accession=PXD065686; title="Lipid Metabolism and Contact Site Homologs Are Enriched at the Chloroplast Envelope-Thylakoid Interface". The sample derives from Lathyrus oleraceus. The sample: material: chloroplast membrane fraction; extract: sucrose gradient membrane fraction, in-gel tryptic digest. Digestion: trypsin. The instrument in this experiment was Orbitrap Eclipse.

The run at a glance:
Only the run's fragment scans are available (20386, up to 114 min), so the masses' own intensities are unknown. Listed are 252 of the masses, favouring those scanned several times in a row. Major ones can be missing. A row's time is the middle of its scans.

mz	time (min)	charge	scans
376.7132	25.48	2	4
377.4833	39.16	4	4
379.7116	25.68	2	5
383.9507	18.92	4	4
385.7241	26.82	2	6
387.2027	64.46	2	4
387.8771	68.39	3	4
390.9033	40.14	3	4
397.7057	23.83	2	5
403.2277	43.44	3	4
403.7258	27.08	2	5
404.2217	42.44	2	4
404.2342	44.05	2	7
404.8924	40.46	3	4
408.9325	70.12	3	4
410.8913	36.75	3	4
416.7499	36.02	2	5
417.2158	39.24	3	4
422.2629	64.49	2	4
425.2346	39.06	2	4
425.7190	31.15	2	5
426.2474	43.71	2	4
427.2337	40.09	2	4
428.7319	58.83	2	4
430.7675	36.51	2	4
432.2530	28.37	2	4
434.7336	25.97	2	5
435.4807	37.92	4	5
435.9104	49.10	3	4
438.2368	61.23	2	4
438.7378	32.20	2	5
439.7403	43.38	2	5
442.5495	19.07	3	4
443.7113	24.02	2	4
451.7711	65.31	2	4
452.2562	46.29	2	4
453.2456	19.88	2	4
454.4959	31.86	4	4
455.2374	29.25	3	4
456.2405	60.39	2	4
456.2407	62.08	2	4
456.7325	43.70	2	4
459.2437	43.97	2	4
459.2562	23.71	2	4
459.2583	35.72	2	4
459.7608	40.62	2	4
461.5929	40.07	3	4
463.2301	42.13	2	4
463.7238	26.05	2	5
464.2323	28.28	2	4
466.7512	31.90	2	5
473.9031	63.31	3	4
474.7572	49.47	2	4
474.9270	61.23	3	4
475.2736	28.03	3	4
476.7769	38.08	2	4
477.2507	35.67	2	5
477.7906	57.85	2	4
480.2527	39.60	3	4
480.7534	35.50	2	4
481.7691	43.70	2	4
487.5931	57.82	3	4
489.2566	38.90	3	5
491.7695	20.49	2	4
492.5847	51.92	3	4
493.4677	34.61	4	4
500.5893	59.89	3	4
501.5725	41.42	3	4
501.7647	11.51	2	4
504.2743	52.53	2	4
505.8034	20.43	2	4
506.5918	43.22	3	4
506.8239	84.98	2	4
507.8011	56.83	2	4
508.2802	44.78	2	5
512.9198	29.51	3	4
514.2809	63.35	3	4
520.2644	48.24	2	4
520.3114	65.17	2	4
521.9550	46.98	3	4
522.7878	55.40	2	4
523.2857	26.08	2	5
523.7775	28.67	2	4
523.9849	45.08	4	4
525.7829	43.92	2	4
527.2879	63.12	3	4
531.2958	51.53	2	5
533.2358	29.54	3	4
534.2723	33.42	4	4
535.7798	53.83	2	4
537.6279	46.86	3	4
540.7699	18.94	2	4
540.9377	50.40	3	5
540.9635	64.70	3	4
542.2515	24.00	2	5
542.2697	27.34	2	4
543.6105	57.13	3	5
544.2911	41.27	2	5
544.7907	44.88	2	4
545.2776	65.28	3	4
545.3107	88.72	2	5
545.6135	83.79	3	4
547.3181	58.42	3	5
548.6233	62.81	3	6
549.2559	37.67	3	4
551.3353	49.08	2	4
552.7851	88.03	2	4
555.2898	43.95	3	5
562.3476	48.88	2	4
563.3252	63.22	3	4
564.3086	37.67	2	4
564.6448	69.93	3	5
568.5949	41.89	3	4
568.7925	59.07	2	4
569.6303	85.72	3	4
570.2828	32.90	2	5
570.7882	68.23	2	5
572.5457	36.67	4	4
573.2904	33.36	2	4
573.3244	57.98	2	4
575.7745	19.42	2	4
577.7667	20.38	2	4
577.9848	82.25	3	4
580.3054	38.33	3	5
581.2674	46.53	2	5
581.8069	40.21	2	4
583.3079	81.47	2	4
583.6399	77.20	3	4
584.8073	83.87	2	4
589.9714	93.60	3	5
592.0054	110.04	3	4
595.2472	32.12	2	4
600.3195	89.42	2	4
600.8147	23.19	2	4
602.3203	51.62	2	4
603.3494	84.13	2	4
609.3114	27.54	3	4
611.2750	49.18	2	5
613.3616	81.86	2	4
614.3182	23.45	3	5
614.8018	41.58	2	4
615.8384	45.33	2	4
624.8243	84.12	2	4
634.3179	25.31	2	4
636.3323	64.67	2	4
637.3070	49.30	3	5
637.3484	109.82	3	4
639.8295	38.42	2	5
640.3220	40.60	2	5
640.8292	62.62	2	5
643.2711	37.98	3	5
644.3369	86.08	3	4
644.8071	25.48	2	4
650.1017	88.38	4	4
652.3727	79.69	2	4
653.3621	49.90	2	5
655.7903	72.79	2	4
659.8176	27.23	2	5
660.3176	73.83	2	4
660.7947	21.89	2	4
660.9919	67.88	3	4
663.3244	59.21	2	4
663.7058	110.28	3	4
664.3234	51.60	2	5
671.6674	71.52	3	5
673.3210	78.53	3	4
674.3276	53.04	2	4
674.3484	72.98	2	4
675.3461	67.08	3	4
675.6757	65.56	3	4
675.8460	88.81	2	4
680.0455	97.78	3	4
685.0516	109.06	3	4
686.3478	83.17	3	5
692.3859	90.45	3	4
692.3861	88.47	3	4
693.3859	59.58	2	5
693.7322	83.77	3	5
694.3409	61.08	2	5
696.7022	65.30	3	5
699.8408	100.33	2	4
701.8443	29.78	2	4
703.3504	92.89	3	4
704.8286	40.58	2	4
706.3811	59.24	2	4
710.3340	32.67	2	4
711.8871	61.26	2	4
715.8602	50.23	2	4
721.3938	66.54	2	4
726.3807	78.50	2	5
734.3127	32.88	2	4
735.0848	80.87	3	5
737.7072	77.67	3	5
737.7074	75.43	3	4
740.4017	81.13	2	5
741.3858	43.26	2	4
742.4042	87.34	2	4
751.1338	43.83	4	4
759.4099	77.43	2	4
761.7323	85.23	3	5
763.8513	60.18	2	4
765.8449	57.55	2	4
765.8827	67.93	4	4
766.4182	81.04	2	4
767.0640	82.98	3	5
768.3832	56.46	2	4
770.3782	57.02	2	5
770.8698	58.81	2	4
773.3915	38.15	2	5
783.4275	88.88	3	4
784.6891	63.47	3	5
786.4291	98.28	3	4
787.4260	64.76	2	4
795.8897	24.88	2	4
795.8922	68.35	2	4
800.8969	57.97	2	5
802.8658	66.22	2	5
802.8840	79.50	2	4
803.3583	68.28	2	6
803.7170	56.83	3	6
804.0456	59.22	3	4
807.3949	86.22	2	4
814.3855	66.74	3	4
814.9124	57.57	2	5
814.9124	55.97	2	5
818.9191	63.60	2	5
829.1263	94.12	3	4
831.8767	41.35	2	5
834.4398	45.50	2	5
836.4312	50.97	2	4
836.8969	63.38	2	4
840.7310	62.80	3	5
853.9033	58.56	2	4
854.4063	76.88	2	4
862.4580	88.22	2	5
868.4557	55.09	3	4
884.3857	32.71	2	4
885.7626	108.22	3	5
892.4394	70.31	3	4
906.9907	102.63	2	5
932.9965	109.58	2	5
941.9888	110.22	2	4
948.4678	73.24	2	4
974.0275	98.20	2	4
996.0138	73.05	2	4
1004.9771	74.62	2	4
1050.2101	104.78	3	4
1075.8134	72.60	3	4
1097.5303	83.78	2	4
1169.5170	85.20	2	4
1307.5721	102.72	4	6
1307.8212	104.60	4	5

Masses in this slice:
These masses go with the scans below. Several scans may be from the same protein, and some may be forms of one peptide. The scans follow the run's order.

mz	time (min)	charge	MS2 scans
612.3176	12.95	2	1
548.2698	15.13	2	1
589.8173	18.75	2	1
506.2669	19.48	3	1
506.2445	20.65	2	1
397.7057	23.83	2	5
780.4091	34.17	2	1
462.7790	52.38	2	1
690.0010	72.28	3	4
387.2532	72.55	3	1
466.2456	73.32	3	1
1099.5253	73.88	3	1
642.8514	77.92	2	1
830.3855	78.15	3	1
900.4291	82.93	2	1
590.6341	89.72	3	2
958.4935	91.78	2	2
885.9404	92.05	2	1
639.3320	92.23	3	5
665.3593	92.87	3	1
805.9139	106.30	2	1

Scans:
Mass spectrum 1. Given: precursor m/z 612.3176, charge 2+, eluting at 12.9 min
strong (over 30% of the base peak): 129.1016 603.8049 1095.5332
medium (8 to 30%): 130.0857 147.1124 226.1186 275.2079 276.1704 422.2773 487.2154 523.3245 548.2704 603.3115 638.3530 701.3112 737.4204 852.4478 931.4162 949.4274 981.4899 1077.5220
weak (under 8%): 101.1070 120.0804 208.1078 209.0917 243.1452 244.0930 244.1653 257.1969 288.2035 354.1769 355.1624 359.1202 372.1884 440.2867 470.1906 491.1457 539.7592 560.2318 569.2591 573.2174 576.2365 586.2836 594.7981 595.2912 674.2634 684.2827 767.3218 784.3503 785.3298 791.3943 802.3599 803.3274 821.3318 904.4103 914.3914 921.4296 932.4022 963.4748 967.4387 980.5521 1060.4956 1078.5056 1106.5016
Hits:
1) KNEDVDTFKK - 99%
From: Uncharacterized protein (KIW84_042323, A0A9D4XFB2)
What each peak is: 101.1070 [a1], 120.0804 [imm F], 129.1016 [y1-H2O], 130.0857 [y1-NH3], 147.1124 [y1], 226.1186 [b2-NH3], 243.1452 [b2], 244.0930 [internal NE], 257.1969 [y2-H2O], 275.2079 [y2], 276.1704 [internal FK], 354.1769 [b3-H2O], 355.1624 [b3-NH3], 359.1202 [internal NED], 372.1884 [b3], 422.2773 [y3], 470.1906 [b4-NH3], 487.2154 [b4], 523.3245 [y4], 539.7592 [y9-NH3++], 548.2704 [y9++], 569.2591 [b5-NH3], 586.2836 [b5], 603.3115 [precursor-H2O++], 603.8049 [precursor-NH3++], 638.3530 [y5], 684.2827 [b6-NH3], 701.3112 [b6], 737.4204 [y6], 784.3503 [b7-H2O], 785.3298 [b7-NH3], 802.3599 [b7], 852.4478 [y7], 921.4296 [a8], 931.4162 [b8-H2O], 932.4022 [b8-NH3], 949.4274 [b8], 963.4748 [y8-H2O], 981.4899 [y8], 1060.4956 [b9-NH3], 1077.5220 [b9], 1078.5056 [y9-NH3], 1095.5332 [y9]

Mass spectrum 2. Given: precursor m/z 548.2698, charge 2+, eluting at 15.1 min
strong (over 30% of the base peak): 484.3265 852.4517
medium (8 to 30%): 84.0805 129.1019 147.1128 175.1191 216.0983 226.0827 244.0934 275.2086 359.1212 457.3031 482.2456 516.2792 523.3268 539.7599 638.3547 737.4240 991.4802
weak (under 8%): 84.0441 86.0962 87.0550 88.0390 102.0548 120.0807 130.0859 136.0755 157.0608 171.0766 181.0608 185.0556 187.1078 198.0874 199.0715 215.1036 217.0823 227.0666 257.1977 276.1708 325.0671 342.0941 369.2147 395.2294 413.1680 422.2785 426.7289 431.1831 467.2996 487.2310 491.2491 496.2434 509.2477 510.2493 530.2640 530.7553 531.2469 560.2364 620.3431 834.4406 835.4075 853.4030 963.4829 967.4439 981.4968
Against scan 1, the neutral mass is about 128.10 Da lighter. Shared peaks include scan 1's y1, y2, y3, y4, y5, y6, y7 and y8. Moved by the same mass: that scan's b3 to 244.0934 (b2 here), b4 to 359.1212 (b3 here).
Hits:
1) NEDVDTFKK - 99%
From: Uncharacterized protein (KIW84_042323, A0A9D4XFB2)
What each peak is: 84.0441 [imm E-H2O], 84.0805 [imm K-NH3], 87.0550 [a1], 88.0390 [imm D], 102.0548 [imm E], 120.0807 [imm F], 129.1019 [y1-H2O], 130.0859 [y1-NH3], 147.1128 [y1], 187.1078 [internal DV-CO], 199.0715 [internal DT-H2O], 215.1036 [internal DV], 216.0983 [a2], 217.0823 [internal DT], 226.0827 [b2-H2O], 227.0666 [b2-NH3], 244.0934 [b2], 257.1977 [y2-H2O], 275.2086 [y2], 276.1708 [internal FK], 342.0941 [b3-NH3], 359.1212 [b3], 369.2147 [y6++], 422.2785 [y3], 426.7289 [y7++], 431.1831 [internal DVDT], 482.2456 [y8-H2O++], 491.2491 [y8++], 523.3268 [y4], 539.7599 [precursor-NH3++], 620.3431 [y5-H2O], 638.3547 [y5], 737.4240 [y6], 834.4406 [y7-H2O], 852.4517 [y7], 963.4829 [y8-H2O], 981.4968 [y8]

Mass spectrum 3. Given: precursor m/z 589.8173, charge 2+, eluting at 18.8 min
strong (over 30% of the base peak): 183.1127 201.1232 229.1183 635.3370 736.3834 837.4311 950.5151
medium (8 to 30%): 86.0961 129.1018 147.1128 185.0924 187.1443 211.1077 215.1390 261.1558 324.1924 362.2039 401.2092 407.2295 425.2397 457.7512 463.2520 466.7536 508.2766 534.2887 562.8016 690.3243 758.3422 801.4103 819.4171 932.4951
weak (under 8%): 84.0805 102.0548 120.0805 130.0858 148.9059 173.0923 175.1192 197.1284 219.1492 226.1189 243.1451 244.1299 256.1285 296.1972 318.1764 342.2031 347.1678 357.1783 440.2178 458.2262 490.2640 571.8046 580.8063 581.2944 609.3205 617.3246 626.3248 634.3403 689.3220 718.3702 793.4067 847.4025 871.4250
Hits:
1) EVLTTTATTNK - 99%
From: ALBINO3-like protein 1 (KIW84_052808, A0A9D4WQV0)
What each peak is: 84.0805 [imm K-NH3], 86.0961 [imm L/I], 102.0548 [a1], 129.1018 [y1-H2O], 130.0858 [y1-NH3], 147.1128 [y1], 173.0923 [internal TA], 187.1443 [internal LT-CO], 197.1284 [internal LT-H2O], 201.1232 [a2], 211.1077 [b2-H2O], 215.1390 [internal LT], 229.1183 [b2], 243.1451 [y2-H2O], 244.1299 [y2-NH3], 261.1558 [y2], 324.1924 [b3-H2O], 342.2031 [b3], 362.2039 [y3], 425.2397 [b4-H2O], 463.2520 [y4], 466.7536 [y9-H2O++], 534.2887 [y5], 580.8063 [precursor-H2O++], 617.3246 [y6-H2O], 635.3370 [y6], 718.3702 [y7-H2O], 736.3834 [y7], 819.4171 [y8-H2O], 837.4311 [y8], 950.5151 [y9]

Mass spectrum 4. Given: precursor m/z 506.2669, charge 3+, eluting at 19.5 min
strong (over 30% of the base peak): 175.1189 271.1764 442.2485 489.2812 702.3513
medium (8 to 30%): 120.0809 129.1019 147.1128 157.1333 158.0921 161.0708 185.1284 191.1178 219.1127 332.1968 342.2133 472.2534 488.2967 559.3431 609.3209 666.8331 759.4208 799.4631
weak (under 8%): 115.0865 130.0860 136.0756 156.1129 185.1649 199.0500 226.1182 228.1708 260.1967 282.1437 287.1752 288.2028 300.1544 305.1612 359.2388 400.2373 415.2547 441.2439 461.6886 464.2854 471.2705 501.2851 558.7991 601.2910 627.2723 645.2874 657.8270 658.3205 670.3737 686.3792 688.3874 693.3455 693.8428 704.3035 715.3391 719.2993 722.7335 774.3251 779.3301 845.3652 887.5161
Hits:
1) LADTDNKAEPTTIK - 99%
From: a variant or close relative of Ras- protein RABE1a (KIW84_031801, A0A9D4XRM0)
What each peak is: 129.1019 [y1-H2O], 130.0860 [y1-NH3], 147.1128 [y1], 157.1333 [a2], 185.1284 [b2], 260.1967 [y2], 282.1437 [b3-H2O], 300.1544 [b3], 501.2851 [y9++], 558.7991 [y10++], 559.3431 [y5], 609.3209 [y11++], 657.8270 [y12-H2O++], 658.3205 [y12-NH3++], 666.8331 [y12++], 670.3737 [y6-H2O], 688.3874 [y6], 693.3455 [y13-H2O++], 693.8428 [y13-NH3++], 702.3513 [y13++], 759.4208 [y7], 887.5161 [y8]

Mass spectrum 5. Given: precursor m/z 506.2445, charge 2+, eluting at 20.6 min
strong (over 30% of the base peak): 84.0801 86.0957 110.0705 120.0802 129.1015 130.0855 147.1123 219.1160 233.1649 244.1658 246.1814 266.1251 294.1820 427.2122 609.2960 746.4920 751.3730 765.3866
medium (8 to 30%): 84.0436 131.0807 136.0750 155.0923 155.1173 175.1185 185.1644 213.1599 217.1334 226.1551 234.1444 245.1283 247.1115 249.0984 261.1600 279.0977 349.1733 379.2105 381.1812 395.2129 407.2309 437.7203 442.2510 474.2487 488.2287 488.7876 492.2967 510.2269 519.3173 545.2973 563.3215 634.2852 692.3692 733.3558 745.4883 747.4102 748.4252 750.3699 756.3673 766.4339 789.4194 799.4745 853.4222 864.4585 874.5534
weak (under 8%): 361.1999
Hits:
1) ASPFVESM(+15.99)K - 95%
From: Uncharacterized protein (KIW84_032254, A0A9D5B1Z9)
What each peak is: 84.0436 [imm E-H2O], 84.0801 [imm K-NH3], 120.0802 [imm F], 129.1015 [y1-H2O], 130.0855 [y1-NH3], 131.0807 [a2], 147.1123 [y1], 381.1812 [y3], 395.2129 [y7-CH4SO++], 427.2122 [y7++], 474.2487 [precursor-CH4SO++], 510.2269 [y4], 545.2973 [y5-CH4SO], 609.2960 [y5], 692.3692 [y6-CH4SO], 756.3673 [y6], 789.4194 [y7-CH4SO], 853.4222 [y7]
Probable second peptide in the scan: HQLITATVK, 2+, precursor 505.80. Ions: 246.1814 [y2], 266.1251 [b2], 379.2105 [b3], 492.2967 [b4], 519.3173 [y5], 745.4883 [y7]

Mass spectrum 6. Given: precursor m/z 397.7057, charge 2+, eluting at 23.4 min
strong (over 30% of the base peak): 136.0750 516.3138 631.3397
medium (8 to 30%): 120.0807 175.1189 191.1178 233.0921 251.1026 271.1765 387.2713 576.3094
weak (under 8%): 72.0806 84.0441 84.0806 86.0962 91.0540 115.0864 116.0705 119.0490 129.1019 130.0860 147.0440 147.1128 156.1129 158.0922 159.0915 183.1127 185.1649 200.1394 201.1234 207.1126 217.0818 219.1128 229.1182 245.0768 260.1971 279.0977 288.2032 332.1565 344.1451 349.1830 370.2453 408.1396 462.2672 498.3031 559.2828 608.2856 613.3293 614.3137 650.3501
Hits:
1) YDGSKPK - 30%
From: Gag-pro-like protein (KIW84_056725, A0A9D4X085), if the peptide is right
What each peak is: 84.0806 [imm K-NH3], 129.1019 [y1-H2O], 130.0860 [y1-NH3], 136.0750 [imm Y], 147.1128 [y1], 251.1026 [a2], 279.0977 [b2], 498.3031 [y5-H2O], 516.3138 [y5], 613.3293 [y6-H2O], 614.3137 [y6-NH3], 631.3397 [y6]

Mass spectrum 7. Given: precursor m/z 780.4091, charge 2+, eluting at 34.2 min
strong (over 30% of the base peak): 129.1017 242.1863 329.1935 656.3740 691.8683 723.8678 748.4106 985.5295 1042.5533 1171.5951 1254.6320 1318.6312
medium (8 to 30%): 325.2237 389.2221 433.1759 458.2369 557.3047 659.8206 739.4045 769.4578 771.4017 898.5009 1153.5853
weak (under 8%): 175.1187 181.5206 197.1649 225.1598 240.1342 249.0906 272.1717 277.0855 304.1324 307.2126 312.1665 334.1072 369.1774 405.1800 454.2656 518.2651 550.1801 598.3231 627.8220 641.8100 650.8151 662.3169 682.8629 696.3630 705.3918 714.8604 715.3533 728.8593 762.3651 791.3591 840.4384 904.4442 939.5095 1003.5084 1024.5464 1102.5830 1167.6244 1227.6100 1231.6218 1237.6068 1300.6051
Hits:
1) LKM(+15.99)EGSEIVVEGPR - 99%
From: PGR5-like protein 1A (KIW84_042086, A0A9D4XBN5)
What each peak is: 175.1187 [y1], 225.1598 [b2-NH3], 242.1863 [b2], 249.0906 [internal M(+15.99)E-CO], 272.1717 [y2], 277.0855 [internal M(+15.99)E], 312.1665 [y3-NH3], 325.2237 [b3-CH4SO], 329.1935 [y3], 334.1072 [internal M(+15.99)EG], 389.2221 [b3], 405.1800 [internal KM(+15.99)E], 454.2656 [b4-CH4SO], 458.2369 [y4], 518.2651 [b4], 557.3047 [y5], 598.3231 [b6-CH4SO], 627.8220 [y12-CH4SO++], 650.8151 [y12-H2O++], 656.3740 [y6], 659.8206 [y12++], 662.3169 [b6], 691.8683 [y13-CH4SO++], 714.8604 [y13-H2O++], 715.3533 [y13-NH3++], 723.8678 [y13++], 748.4106 [precursor-CH4SO++], 769.4578 [y7], 771.4017 [precursor-H2O++], 791.3591 [b7], 898.5009 [y8], 904.4442 [b8], 939.5095 [b9-CH4SO], 985.5295 [y9], 1003.5084 [b9], 1024.5464 [y10-H2O], 1042.5533 [y10], 1102.5830 [b10], 1153.5853 [y11-H2O], 1167.6244 [b11-CH4SO], 1171.5951 [y11], 1231.6218 [b11], 1254.6320 [y12-CH4SO], 1318.6312 [y12]

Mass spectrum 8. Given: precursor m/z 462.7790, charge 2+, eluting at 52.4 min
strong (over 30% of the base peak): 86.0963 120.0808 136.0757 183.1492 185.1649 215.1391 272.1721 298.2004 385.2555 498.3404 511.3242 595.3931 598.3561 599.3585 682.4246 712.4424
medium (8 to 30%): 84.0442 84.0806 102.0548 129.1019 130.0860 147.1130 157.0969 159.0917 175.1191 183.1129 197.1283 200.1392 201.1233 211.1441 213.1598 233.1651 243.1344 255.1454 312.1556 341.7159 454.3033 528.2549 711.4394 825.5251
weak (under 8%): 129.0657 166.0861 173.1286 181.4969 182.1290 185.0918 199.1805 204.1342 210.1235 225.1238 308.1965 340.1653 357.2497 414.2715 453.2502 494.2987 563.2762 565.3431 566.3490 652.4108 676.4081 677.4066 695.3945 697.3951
Hits:
1) EISPILPR - 99%
From: Uncharacterized protein (KIW84_023078, A0A9D4YEP0)
What each peak is: 84.0442 [imm E-H2O], 86.0963 [imm L/I], 102.0548 [a1], 157.0969 [internal SP-CO], 173.1286 [internal IS-CO], 175.1191 [y1], 183.1129 [internal IS-H2O], 183.1492 [internal PI-CO], 185.0918 [internal SP], 201.1233 [internal IS], 211.1441 [internal PI], 215.1391 [a2], 225.1238 [b2-H2O], 243.1344 [b2], 255.1454 [y2-NH3], 272.1721 [y2], 298.2004 [y5++], 312.1556 [b3-H2O], 341.7159 [y6++], 385.2555 [y3], 498.3404 [y4], 595.3931 [y5], 682.4246 [y6]

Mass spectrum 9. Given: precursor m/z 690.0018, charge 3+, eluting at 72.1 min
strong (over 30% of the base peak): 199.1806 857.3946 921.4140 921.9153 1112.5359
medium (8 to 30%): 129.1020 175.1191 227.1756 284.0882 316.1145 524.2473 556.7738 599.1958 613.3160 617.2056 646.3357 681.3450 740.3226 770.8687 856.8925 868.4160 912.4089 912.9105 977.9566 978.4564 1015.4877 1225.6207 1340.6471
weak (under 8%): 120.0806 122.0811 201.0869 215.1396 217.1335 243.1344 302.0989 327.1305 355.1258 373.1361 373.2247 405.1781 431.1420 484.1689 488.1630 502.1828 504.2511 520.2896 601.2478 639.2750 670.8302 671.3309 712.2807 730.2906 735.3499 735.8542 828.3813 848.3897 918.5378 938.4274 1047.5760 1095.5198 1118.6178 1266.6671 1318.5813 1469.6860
Hits:
1) IIEGDAEDLPFKTDYADR - 99%
From: MPBQ/MBSQ family SAM-binding methyltransferase profile domain-containing protein (KIW84_061622, A0A9D4W4Q2)
What each peak is: 120.0806 [imm F], 175.1191 [y1], 199.1806 [a2], 201.0869 [internal AE], 215.1396 [internal IE-CO], 227.1756 [b2], 243.1344 [internal IE], 284.0882 [internal EGD-H2O], 302.0989 [internal EGD], 316.1145 [internal DAE], 373.1361 [internal EGDA], 373.2247 [internal PFK], 431.1420 [internal DAED], 524.2473 [y4], 556.7738 [y9++], 613.3160 [y10++], 639.2750 [y5], 670.8302 [y11++], 671.3309 [y11++ isotope], 735.3499 [y12++], 735.8542 [y12++ isotope], 740.3226 [y6], 770.8687 [y13++], 828.3813 [y14++], 856.8925 [y15++], 857.3946 [y15++ isotope], 868.4160 [y7], 912.4089 [y16-H2O++], 912.9105 [y16-H2O++ isotope], 921.4140 [y16++], 921.9153 [y16++ isotope], 977.9566 [y17++], 978.4564 [y17++ isotope], 1015.4877 [y8], 1095.5198 [y9-NH3], 1112.5359 [y9], 1225.6207 [y10], 1340.6471 [y11], 1469.6860 [y12]

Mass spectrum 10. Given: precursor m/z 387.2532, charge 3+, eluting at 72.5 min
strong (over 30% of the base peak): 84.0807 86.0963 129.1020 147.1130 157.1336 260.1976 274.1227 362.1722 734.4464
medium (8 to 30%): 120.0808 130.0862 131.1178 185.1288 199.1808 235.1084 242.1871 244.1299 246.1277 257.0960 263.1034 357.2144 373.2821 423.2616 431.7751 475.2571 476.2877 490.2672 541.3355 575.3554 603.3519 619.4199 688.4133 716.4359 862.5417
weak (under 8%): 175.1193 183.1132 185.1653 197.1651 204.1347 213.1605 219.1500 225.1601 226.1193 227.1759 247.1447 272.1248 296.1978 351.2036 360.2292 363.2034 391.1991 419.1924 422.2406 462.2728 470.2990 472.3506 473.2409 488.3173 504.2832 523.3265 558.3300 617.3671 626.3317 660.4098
Hits:
1) AIIKDFVILK - 99%
From: PGR5-like protein 1A (KIW84_042086, A0A9D4XBN5)
What each peak is: 84.0807 [imm K-NH3], 86.0963 [imm L/I], 120.0808 [imm F], 129.1020 [y1-H2O], 130.0862 [y1-NH3], 147.1130 [y1], 157.1336 [a2], 185.1288 [b2], 185.1653 [internal VI-CO], 199.1808 [internal II-CO], 213.1605 [internal VI], 219.1500 [internal FV-CO], 227.1759 [internal II], 235.1084 [internal DF-CO], 242.1871 [y2-H2O], 244.1299 [internal KD], 247.1447 [internal FV], 260.1976 [y2], 263.1034 [internal DF], 357.2144 [internal IKD], 360.2292 [internal FVI], 362.1722 [internal DFV], 373.2821 [y3], 391.1991 [internal KDF], 423.2616 [y7-NH3++], 431.7751 [y7++], 470.2990 [internal IIKD], 472.3506 [y4], 475.2571 [internal DFVI], 488.3173 [y8++], 490.2672 [internal KDFV], 504.2832 [internal IKDF], 523.3265 [b5-H2O], 541.3355 [b5], 619.4199 [y5], 716.4359 [y6-H2O], 734.4464 [y6], 862.5417 [y7]

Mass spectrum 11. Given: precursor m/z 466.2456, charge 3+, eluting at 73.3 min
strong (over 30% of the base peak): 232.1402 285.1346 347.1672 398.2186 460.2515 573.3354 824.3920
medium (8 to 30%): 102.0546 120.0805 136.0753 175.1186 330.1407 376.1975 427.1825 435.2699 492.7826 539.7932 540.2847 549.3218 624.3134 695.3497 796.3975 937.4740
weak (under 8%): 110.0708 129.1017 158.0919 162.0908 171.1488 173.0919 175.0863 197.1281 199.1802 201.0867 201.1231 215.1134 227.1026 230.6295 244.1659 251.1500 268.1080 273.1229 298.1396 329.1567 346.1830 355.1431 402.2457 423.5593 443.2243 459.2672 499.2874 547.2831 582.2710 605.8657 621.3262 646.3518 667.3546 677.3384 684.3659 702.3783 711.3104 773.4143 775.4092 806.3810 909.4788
Hits:
1) FHLPEAELLN(+0.98)GR - 99%
From: Uncharacterized protein (KIW84_042323, A0A9D4XFB2)
What each peak is: 102.0546 [imm E], 110.0708 [imm H], 120.0805 [imm F], 158.0919 [y1-NH3], 173.0919 [internal EA-CO], 175.1186 [y1], 201.0867 [internal EA], 215.1134 [y2-NH3], 227.1026 [internal PE], 230.6295 [y4++], 232.1402 [y2], 251.1500 [internal HL], 285.1346 [b2], 298.1396 [internal PEA], 329.1567 [y3-H2O], 330.1407 [y3-NH3], 347.1672 [y3], 398.2186 [b3], 427.1825 [internal PEAE], 443.2243 [y4-NH3], 460.2515 [y4], 573.3354 [y5], 624.3134 [b5], 667.3546 [a6], 677.3384 [b6-H2O], 684.3659 [y6-H2O], 695.3497 [b6], 702.3783 [y6], 773.4143 [y7], 796.3975 [a7], 806.3810 [b7-H2O], 824.3920 [b7], 909.4788 [a8], 937.4740 [b8]

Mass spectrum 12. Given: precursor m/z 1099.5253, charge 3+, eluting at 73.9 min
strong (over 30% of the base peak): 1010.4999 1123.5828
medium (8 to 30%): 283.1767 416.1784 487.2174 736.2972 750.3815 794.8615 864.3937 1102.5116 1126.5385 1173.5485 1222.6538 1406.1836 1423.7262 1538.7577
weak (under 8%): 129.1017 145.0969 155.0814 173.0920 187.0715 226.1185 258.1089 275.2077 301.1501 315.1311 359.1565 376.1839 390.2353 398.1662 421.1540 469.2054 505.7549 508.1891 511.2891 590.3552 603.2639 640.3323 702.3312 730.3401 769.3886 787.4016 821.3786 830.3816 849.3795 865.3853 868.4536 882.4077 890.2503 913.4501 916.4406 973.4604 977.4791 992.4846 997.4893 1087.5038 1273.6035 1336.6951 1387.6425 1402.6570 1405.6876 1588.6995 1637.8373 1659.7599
Hits:
1) ATADQPGKVEEFEGEAVDSNVLPYC(+57.02)SIDKK - 99%
From: PGR5-like protein 1A (KIW84_042086, A0A9D4XBN5)
What each peak is: 129.1017 [y1-H2O], 145.0969 [a2], 155.0814 [b2-H2O], 173.0920 [b2], 187.0715 [internal AD], 226.1185 [b3-H2O], 258.1089 [internal GEA], 275.2077 [y2], 283.1767 [internal PGK], 301.1501 [internal SNV], 315.1311 [internal ADQ], 359.1565 [b4], 390.2353 [y3], 398.1662 [internal DQPG], 416.1784 [internal TADQ], 421.1540 [internal PYC(+57.02)], 469.2054 [b5-H2O], 487.2174 [b5], 505.7549 [y8++], 508.1891 [internal PYC(+57.02)S], 511.2891 [internal PGKVE], 590.3552 [y5], 640.3323 [internal PGKVEE], 730.3401 [b14++], 736.2972 [internal PYC(+57.02)SID], 750.3815 [y6], 769.3886 [b8], 794.8615 [b15++], 821.3786 [b16-H2O++], 830.3816 [b16++], 868.4536 [b9], 913.4501 [y7], 992.4846 [y8-H2O], 997.4893 [b10], 1010.4999 [y8], 1087.5038 [b21++], 1123.5828 [y9], 1126.5385 [b11], 1222.6538 [y10], 1273.6035 [b12], 1336.6951 [y11], 1402.6570 [b13], 1405.6876 [y25++], 1406.1836 [y25++ isotope], 1423.7262 [y12], 1538.7577 [y13], 1588.6995 [b15], 1637.8373 [y14], 1659.7599 [b16]

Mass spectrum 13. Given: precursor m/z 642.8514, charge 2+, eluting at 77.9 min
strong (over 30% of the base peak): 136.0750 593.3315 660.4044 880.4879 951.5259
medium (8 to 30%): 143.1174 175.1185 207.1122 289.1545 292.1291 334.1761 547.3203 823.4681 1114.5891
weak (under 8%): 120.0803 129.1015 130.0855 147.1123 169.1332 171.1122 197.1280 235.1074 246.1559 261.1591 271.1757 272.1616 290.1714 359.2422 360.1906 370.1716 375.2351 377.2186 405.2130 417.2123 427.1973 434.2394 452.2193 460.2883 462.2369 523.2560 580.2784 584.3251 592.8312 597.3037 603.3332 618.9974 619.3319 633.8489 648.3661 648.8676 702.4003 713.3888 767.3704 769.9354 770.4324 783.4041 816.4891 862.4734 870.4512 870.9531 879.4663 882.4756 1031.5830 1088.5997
Hits:
1) GLYAGYLSTLAR - 99%
From: Uncharacterized protein (KIW84_055675, A0A9D4X133)
What each peak is: 136.0750 [imm Y], 143.1174 [a2], 171.1122 [b2], 175.1185 [y1], 207.1122 [internal YA-CO], 235.1074 [internal YA], 246.1559 [y2], 292.1291 [internal YAG], 334.1761 [b3], 359.2422 [y3], 377.2186 [a4], 405.2130 [b4], 434.2394 [a5], 460.2883 [y4], 462.2369 [b5], 547.3203 [y5], 633.8489 [precursor-H2O++], 660.4044 [y6], 823.4681 [y7], 862.4734 [y8-H2O], 880.4879 [y8], 951.5259 [y9], 1114.5891 [y10]

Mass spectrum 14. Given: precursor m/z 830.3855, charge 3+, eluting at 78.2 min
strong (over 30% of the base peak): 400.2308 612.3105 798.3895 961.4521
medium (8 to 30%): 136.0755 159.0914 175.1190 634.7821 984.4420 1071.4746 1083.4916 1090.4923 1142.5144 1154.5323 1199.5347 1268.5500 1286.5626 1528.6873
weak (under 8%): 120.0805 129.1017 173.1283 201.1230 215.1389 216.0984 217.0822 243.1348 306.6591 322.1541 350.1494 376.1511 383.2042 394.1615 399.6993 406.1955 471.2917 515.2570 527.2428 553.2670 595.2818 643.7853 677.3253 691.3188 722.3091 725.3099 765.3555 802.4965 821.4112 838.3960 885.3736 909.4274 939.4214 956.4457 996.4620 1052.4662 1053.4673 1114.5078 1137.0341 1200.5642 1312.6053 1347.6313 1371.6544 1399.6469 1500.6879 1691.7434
Hits:
1) TDYADRYVSAGSIEYWPDPQR - 99%
From: MPBQ/MBSQ family SAM-binding methyltransferase profile domain-containing protein (KIW84_061622, A0A9D4W4Q2)
What each peak is: 136.0755 [imm Y], 159.0914 [imm W], 173.1283 [internal SI-CO], 175.1190 [y1], 201.1230 [internal SI], 215.1389 [internal IE-CO], 216.0984 [internal SAG], 217.0822 [b2], 243.1348 [internal IE], 306.6591 [y5++], 322.1541 [internal YW-CO], 350.1494 [internal YW], 383.2042 [y3-NH3], 399.6993 [y6++], 400.2308 [y3], 406.1955 [internal IEY], 515.2570 [y4], 595.2818 [y5-NH3], 612.3105 [y5], 634.7821 [b12-H2O++], 643.7853 [b12++], 691.3188 [b13-H2O++], 722.3091 [b6], 798.3895 [y6], 885.3736 [b7], 939.4214 [b16++], 956.4457 [a8], 961.4521 [y7], 984.4420 [b8], 1053.4673 [b9-H2O], 1071.4746 [b9], 1090.4923 [y8], 1137.0341 [y19++], 1142.5144 [b10], 1199.5347 [b11], 1268.5500 [b12-H2O], 1286.5626 [b12], 1347.6313 [y11], 1371.6544 [a13], 1399.6469 [b13], 1500.6879 [a14], 1528.6873 [b14], 1691.7434 [b15]

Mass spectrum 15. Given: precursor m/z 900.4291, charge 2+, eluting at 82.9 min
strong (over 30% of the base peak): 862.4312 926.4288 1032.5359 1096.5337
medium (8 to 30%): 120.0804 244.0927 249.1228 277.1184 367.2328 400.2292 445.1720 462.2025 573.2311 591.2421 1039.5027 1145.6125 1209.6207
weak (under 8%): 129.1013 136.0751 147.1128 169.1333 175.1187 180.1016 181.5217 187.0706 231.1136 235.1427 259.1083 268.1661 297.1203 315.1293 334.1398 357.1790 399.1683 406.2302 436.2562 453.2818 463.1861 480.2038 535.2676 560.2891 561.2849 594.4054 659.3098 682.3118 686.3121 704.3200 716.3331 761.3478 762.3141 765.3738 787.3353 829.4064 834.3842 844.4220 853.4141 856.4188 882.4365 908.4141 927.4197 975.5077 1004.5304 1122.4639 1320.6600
Hits:
1) EFADQIGIPFM(+15.99)ETSAK - 99%
From: a variant or close relative of Ras- protein RABE1a (KIW84_031801, A0A9D4XRM0)
What each peak is: 120.0804 [imm F], 129.1013 [y1-H2O], 147.1128 [y1], 187.0706 [internal AD], 244.0927 [internal DQ], 249.1228 [a2], 259.1083 [b2-H2O], 268.1661 [internal GIP], 277.1184 [b2], 315.1293 [internal ADQ], 334.1398 [internal FAD], 357.1790 [internal DQI], 406.2302 [y4], 445.1720 [b4-H2O], 463.1861 [b4], 535.2676 [y5], 573.2311 [b5-H2O], 591.2421 [b5], 682.3118 [y6], 686.3121 [b6-H2O], 704.3200 [b6], 761.3478 [b7], 765.3738 [y7-CH4SO], 856.4188 [b8-H2O], 862.4312 [y8-CH4SO], 908.4141 [y8-H2O], 926.4288 [y8], 1032.5359 [y10-CH4SO], 1039.5027 [y9], 1096.5337 [y10], 1209.6207 [y11], 1320.6600 [y12-NH3]

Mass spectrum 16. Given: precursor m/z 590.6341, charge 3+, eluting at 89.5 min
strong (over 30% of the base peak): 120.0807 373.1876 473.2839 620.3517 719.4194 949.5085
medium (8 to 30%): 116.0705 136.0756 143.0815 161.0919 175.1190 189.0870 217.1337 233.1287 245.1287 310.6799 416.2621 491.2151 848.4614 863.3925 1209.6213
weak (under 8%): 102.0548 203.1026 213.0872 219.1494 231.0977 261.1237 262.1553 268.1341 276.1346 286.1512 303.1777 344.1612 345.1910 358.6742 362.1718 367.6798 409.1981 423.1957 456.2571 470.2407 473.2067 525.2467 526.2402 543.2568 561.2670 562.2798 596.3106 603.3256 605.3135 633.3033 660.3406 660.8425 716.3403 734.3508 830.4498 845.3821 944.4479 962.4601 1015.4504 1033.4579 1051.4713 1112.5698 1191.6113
Hits:
1) STPFQPYTEVFGLQR - 99%
From: Chlorophyll a-b binding protein, chloroplastic (KIW84_076717, A0A9D5A3V3)
What each peak is: 102.0548 [imm E], 120.0807 [imm F], 136.0756 [imm Y], 161.0919 [a2], 175.1190 [y1], 189.0870 [b2], 203.1026 [internal TE-CO], 213.0872 [internal TE-H2O], 217.1337 [internal PF-CO], 231.0977 [internal TE], 233.1287 [internal PY-CO], 245.1287 [internal PF], 261.1237 [internal PY], 276.1346 [internal FQ], 286.1512 [y2-NH3], 303.1777 [y2], 310.6799 [y5++], 344.1612 [internal PYT-H2O], 362.1718 [internal PYT], 373.1876 [internal PFQ], 416.2621 [y3], 456.2571 [y4-NH3], 470.2407 [internal PFQP], 473.2839 [y4], 491.2151 [internal PYTE], 543.2568 [b5-H2O], 561.2670 [b5], 596.3106 [y10-H2O++], 603.3256 [y5-NH3], 605.3135 [y10++], 620.3517 [y5], 633.3033 [internal PFQPY], 660.3406 [y11-H2O++], 660.8425 [y11-H2O++ isotope], 719.4194 [y6], 734.3508 [internal PFQPYT], 830.4498 [y7-H2O], 848.4614 [y7], 949.5085 [y8], 1033.4579 [b9-H2O], 1051.4713 [b9], 1112.5698 [y9], 1191.6113 [y10-H2O], 1209.6213 [y10]

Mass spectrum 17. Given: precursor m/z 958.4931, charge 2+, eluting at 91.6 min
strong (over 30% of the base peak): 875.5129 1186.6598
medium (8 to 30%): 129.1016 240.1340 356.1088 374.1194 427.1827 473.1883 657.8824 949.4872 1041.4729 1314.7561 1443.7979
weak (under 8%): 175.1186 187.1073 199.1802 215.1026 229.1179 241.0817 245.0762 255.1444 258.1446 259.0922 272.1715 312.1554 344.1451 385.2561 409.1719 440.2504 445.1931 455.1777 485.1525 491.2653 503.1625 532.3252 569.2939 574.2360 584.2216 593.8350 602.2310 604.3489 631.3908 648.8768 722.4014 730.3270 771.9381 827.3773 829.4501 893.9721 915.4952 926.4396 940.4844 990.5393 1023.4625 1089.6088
Hits:
1) EEDVEKPVDPFVFLPR - 99%
From: MPBQ/MBSQ family SAM-binding methyltransferase profile domain-containing protein (KIW84_061622, A0A9D4W4Q2)
What each peak is: 175.1186 [y1], 187.1073 [internal DV-CO], 215.1026 [internal DV], 229.1179 [internal VE], 240.1340 [internal EK-H2O], 241.0817 [b2-H2O], 245.0762 [internal ED], 255.1444 [y2-NH3], 258.1446 [internal EK], 259.0922 [b2], 272.1715 [y2], 312.1554 [internal PVD], 344.1451 [internal EDV], 356.1088 [b3-H2O], 374.1194 [b3], 385.2561 [y3], 440.2504 [internal KPVD], 445.1931 [a4], 455.1777 [b4-H2O], 473.1883 [b4], 491.2653 [internal PFVF], 532.3252 [y4], 574.2360 [a5], 584.2216 [b5-H2O], 593.8350 [y10++], 602.2310 [b5], 604.3489 [internal PFVFL], 631.3908 [y5], 648.8768 [y11-H2O++], 657.8824 [y11++], 722.4014 [y12++], 730.3270 [b6], 771.9381 [y13++], 827.3773 [b7], 829.4501 [y14++], 875.5129 [y7], 893.9721 [y15++], 926.4396 [b8], 949.4872 [precursor-H2O++], 990.5393 [y8], 1023.4625 [b9-H2O], 1041.4729 [b9], 1089.6088 [y9], 1186.6598 [y10], 1314.7561 [y11], 1443.7979 [y12]

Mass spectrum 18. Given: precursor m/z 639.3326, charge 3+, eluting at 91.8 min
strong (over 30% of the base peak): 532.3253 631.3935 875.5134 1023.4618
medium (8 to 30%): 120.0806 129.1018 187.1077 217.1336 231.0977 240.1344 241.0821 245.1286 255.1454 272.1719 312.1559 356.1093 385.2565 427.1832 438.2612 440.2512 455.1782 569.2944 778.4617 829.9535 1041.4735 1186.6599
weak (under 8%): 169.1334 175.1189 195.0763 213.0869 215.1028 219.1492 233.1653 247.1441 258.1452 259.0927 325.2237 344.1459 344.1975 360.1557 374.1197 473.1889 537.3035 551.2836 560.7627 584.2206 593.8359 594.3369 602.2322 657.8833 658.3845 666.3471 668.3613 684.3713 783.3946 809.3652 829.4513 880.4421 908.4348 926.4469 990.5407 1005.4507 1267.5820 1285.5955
Same neutral mass as scan 17, at another charge and at about the same time. The peaks in common include scan 17's y4, y5, y7, y8, y10, y10++, y11++ and y14++.
Hits:
1) EEDVEKPVDPFVFLPR - 99%
From: MPBQ/MBSQ family SAM-binding methyltransferase profile domain-containing protein (KIW84_061622, A0A9D4W4Q2)
What each peak is: 120.0806 [imm F], 175.1189 [y1], 187.1077 [internal DV-CO], 213.0869 [internal DP], 215.1028 [internal DV], 217.1336 [internal PF-CO], 219.1492 [internal FV-CO], 231.0977 [a2], 240.1344 [internal EK-H2O], 241.0821 [b2-H2O], 245.1286 [internal PF], 247.1441 [internal FV], 255.1454 [y2-NH3], 258.1452 [internal EK], 259.0927 [b2], 272.1719 [y2], 312.1559 [internal PVD], 325.2237 [internal KPV], 344.1459 [internal EDV], 344.1975 [internal PFV], 356.1093 [b3-H2O], 360.1557 [internal DPF], 374.1197 [b3], 385.2565 [y3], 438.2612 [y7++], 440.2512 [internal KPVD], 455.1782 [b4-H2O], 473.1889 [b4], 532.3253 [y4], 560.7627 [b10-H2O++], 584.2206 [b5-H2O], 593.8359 [y10++], 594.3369 [y10++ isotope], 602.2322 [b5], 631.3935 [y5], 657.8833 [y11++], 658.3845 [y11++ isotope], 778.4617 [y6], 809.3652 [b7-H2O], 829.4513 [y14++], 829.9535 [y14++ isotope], 875.5134 [y7], 908.4348 [b8-H2O], 926.4469 [b8], 990.5407 [y8], 1023.4618 [b9-H2O], 1041.4735 [b9], 1186.6599 [y10], 1267.5820 [b11-H2O], 1285.5955 [b11]

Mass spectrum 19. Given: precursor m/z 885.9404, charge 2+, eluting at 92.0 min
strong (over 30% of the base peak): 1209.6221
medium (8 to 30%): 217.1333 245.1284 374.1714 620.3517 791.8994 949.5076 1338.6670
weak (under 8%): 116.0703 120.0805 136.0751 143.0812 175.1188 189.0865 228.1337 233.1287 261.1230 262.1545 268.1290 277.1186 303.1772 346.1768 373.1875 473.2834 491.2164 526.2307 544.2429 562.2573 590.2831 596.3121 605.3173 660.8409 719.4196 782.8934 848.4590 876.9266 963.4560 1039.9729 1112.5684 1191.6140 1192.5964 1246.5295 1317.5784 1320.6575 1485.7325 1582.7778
Against scan 16, this peptide measures about 0.99 Da heavier. Shared peaks include scan 16's y4, y5, y6, y7, y8, y9, y10 and y10++. Moved by the same mass: that scan's b5 to 562.2573.
Hits:
1) STPFQ(+0.98)PYTEVFGLQR - 99%
From: Chlorophyll a-b binding protein, chloroplastic (KIW84_076717, A0A9D5A3V3)
What each peak is: 120.0805 [imm F], 136.0751 [imm Y], 175.1188 [y1], 189.0865 [b2], 217.1333 [internal PF-CO], 233.1287 [internal PY-CO], 245.1284 [internal PF], 261.1230 [internal PY], 268.1290 [b3-H2O], 277.1186 [internal FQ(+0.98)], 303.1772 [y2], 346.1768 [internal TPF], 374.1714 [internal PFQ(+0.98)], 473.2834 [y4], 491.2164 [internal Q(+0.98)PYT], 544.2429 [b5-H2O], 562.2573 [b5], 590.2831 [internal PYTEV], 596.3121 [y10-H2O++], 605.3173 [y10++], 620.3517 [y5], 660.8409 [y11-H2O++], 719.4196 [y6], 782.8934 [y13-H2O++], 791.8994 [y13++], 848.4590 [y7], 876.9266 [precursor-H2O++], 949.5076 [y8], 1112.5684 [y9], 1191.6140 [y10-H2O], 1192.5964 [y10-NH3], 1209.6221 [y10], 1320.6575 [y11-H2O], 1338.6670 [y11], 1485.7325 [y12], 1582.7778 [y13]

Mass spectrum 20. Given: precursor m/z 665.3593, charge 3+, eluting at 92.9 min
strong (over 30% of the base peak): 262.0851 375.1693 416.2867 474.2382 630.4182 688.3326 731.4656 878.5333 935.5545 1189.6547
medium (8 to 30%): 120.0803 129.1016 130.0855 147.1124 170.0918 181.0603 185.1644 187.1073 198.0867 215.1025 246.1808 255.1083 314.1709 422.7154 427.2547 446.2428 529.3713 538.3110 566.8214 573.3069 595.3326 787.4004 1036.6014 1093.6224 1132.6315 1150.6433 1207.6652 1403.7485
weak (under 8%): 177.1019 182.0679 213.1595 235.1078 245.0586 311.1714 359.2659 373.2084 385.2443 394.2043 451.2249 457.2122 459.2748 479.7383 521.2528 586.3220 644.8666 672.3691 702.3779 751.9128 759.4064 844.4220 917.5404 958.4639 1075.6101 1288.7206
Hits:
1) NM(+15.99)LVVDVGGGTGFTTLGIVK - 99%
From: MPBQ/MBSQ family SAM-binding methyltransferase profile domain-containing protein (KIW84_061622, A0A9D4W4Q2)
What each peak is: 120.0803 [imm F], 129.1016 [y1-H2O], 130.0855 [y1-NH3], 147.1124 [y1], 185.1644 [internal LV-CO], 187.1073 [internal VD-CO], 198.0867 [b2-CH4SO], 213.1595 [internal LV], 215.1025 [internal VD], 245.0586 [b2-NH3], 246.1808 [y2], 262.0851 [b2], 311.1714 [b3-CH4SO], 314.1709 [internal VVD], 359.2659 [y3], 373.2084 [internal TTLG], 375.1693 [b3], 385.2443 [internal TLGI], 416.2867 [y4], 427.2547 [internal LVVD], 446.2428 [a4], 457.2122 [b4-NH3], 459.2748 [y9-H2O++], 474.2382 [b4], 529.3713 [y5], 538.3110 [y11-H2O++], 566.8214 [y12-H2O++], 573.3069 [b5], 595.3326 [y13-H2O++], 630.4182 [y6], 644.8666 [y14-H2O++], 688.3326 [b6], 702.3779 [y15-H2O++], 731.4656 [y7], 751.9128 [y16-H2O++], 759.4064 [a7], 787.4004 [b7], 844.4220 [b8], 878.5333 [y8], 917.5404 [y9-H2O], 935.5545 [y9], 958.4639 [b10], 1036.6014 [y10], 1075.6101 [y11-H2O], 1093.6224 [y11], 1132.6315 [y12-H2O], 1150.6433 [y12], 1189.6547 [y13-H2O], 1207.6652 [y13], 1288.7206 [y14-H2O], 1403.7485 [y15-H2O]

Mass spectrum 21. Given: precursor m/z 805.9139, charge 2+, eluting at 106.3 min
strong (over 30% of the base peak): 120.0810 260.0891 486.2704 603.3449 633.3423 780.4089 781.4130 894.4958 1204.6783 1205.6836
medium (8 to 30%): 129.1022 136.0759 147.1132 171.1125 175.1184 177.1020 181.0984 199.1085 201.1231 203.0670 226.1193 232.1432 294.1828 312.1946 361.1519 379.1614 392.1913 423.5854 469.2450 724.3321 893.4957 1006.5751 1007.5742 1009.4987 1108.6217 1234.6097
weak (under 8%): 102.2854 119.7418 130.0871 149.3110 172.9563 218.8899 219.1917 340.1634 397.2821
Hits:
1) SDGFPTLLFFPAGNK - 99%
From: Protein disulfide-isomerase (KIW84_057702, A0A9D4X3V5)
What each peak is: 120.0810 [imm F], 129.1022 [y1-H2O], 130.0871 [y1-NH3], 147.1132 [y1], 171.1125 [internal PT-CO], 181.0984 [internal PT-H2O], 199.1085 [internal PT], 203.0670 [b2], 226.1193 [internal PAG], 260.0891 [b3], 294.1828 [internal PTL-H2O], 312.1946 [internal PTL], 340.1634 [internal PAGN], 469.2450 [y5-NH3], 486.2704 [y5], 633.3423 [y6], 780.4089 [y7], 893.4957 [y8], 1006.5751 [y9], 1007.5742 [y9 isotope], 1204.6783 [y11]

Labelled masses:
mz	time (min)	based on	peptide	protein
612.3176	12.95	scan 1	KNEDVDTFKK	Uncharacterized protein (A0A9D4XFB2)
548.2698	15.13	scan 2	NEDVDTFKK	Uncharacterized protein (A0A9D4XFB2)
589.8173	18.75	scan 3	EVLTTTATTNK	ALBINO3-like protein 1 (A0A9D4WQV0)
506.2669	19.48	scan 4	LADTDNKAEPTTIK	a variant or close relative of Ras- protein RABE1a (A0A9D4XRM0)
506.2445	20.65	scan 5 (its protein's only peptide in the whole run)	ASPFVESM(+15.99)K	Uncharacterized protein (A0A9D5B1Z9) (rests on one peptide)
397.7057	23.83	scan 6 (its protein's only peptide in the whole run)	YDGSKPK (only a guess)	Gag-pro-like protein (A0A9D4X085), if the peptide is right (rests on one peptide)
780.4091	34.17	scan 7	LKM(+15.99)EGSEIVVEGPR	PGR5-like protein 1A (A0A9D4XBN5)
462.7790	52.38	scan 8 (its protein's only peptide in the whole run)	EISPILPR	Uncharacterized protein (A0A9D4YEP0) (rests on one peptide)
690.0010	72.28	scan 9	IIEGDAEDLPFKTDYADR	MPBQ/MBSQ family SAM-binding methyltransferase profile domain-containing protein (A0A9D4W4Q2)
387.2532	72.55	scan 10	AIIKDFVILK	PGR5-like protein 1A (A0A9D4XBN5)
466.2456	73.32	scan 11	FHLPEAELLN(+0.98)GR	Uncharacterized protein (A0A9D4XFB2)
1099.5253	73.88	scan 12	ATADQPGKVEEFEGEAVDSNVLPYC(+57.02)SIDKK	PGR5-like protein 1A (A0A9D4XBN5)
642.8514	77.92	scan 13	GLYAGYLSTLAR	Uncharacterized protein (A0A9D4X133)
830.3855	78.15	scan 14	TDYADRYVSAGSIEYWPDPQR	MPBQ/MBSQ family SAM-binding methyltransferase profile domain-containing protein (A0A9D4W4Q2)
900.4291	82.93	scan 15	EFADQIGIPFM(+15.99)ETSAK	a variant or close relative of Ras- protein RABE1a (A0A9D4XRM0)
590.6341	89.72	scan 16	STPFQPYTEVFGLQR	Chlorophyll a-b binding protein, chloroplastic (A0A9D5A3V3)
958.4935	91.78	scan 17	EEDVEKPVDPFVFLPR	MPBQ/MBSQ family SAM-binding methyltransferase profile domain-containing protein (A0A9D4W4Q2)
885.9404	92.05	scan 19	STPFQ(+0.98)PYTEVFGLQR	Chlorophyll a-b binding protein, chloroplastic (A0A9D5A3V3)
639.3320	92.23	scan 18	EEDVEKPVDPFVFLPR	MPBQ/MBSQ family SAM-binding methyltransferase profile domain-containing protein (A0A9D4W4Q2)
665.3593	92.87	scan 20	NM(+15.99)LVVDVGGGTGFTTLGIVK	MPBQ/MBSQ family SAM-binding methyltransferase profile domain-containing protein (A0A9D4W4Q2)
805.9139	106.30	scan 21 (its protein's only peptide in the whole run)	SDGFPTLLFFPAGNK	Protein disulfide-isomerase (A0A9D4X3V5) (rests on one peptide)

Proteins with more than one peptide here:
- Scans 1, 2 and 11: 3 peptides of Uncharacterized protein (KIW84_042323, A0A9D4XFB2). These scans cover residues 160-171 and 216-225 of its 251 residues.
- Scans 4 and 15: 2 peptides of Ras- protein RABE1a (KIW84_031801, A0A9D4XRM0) or of its close relatives.
- Scans 7, 10 and 12: 3 peptides of PGR5-like protein 1A (KIW84_042086, A0A9D4XBN5). These scans cover residues 91-120, 202-215 and 293-302 of its 356 residues.
- Scans 9, 14, 17, 18 and 20: 4 peptides of MPBQ/MBSQ family SAM-binding methyltransferase profile domain-containing protein (KIW84_061622, A0A9D4W4Q2). These scans cover residues 121-140, 171-203 and 301-316 of its 347 residues.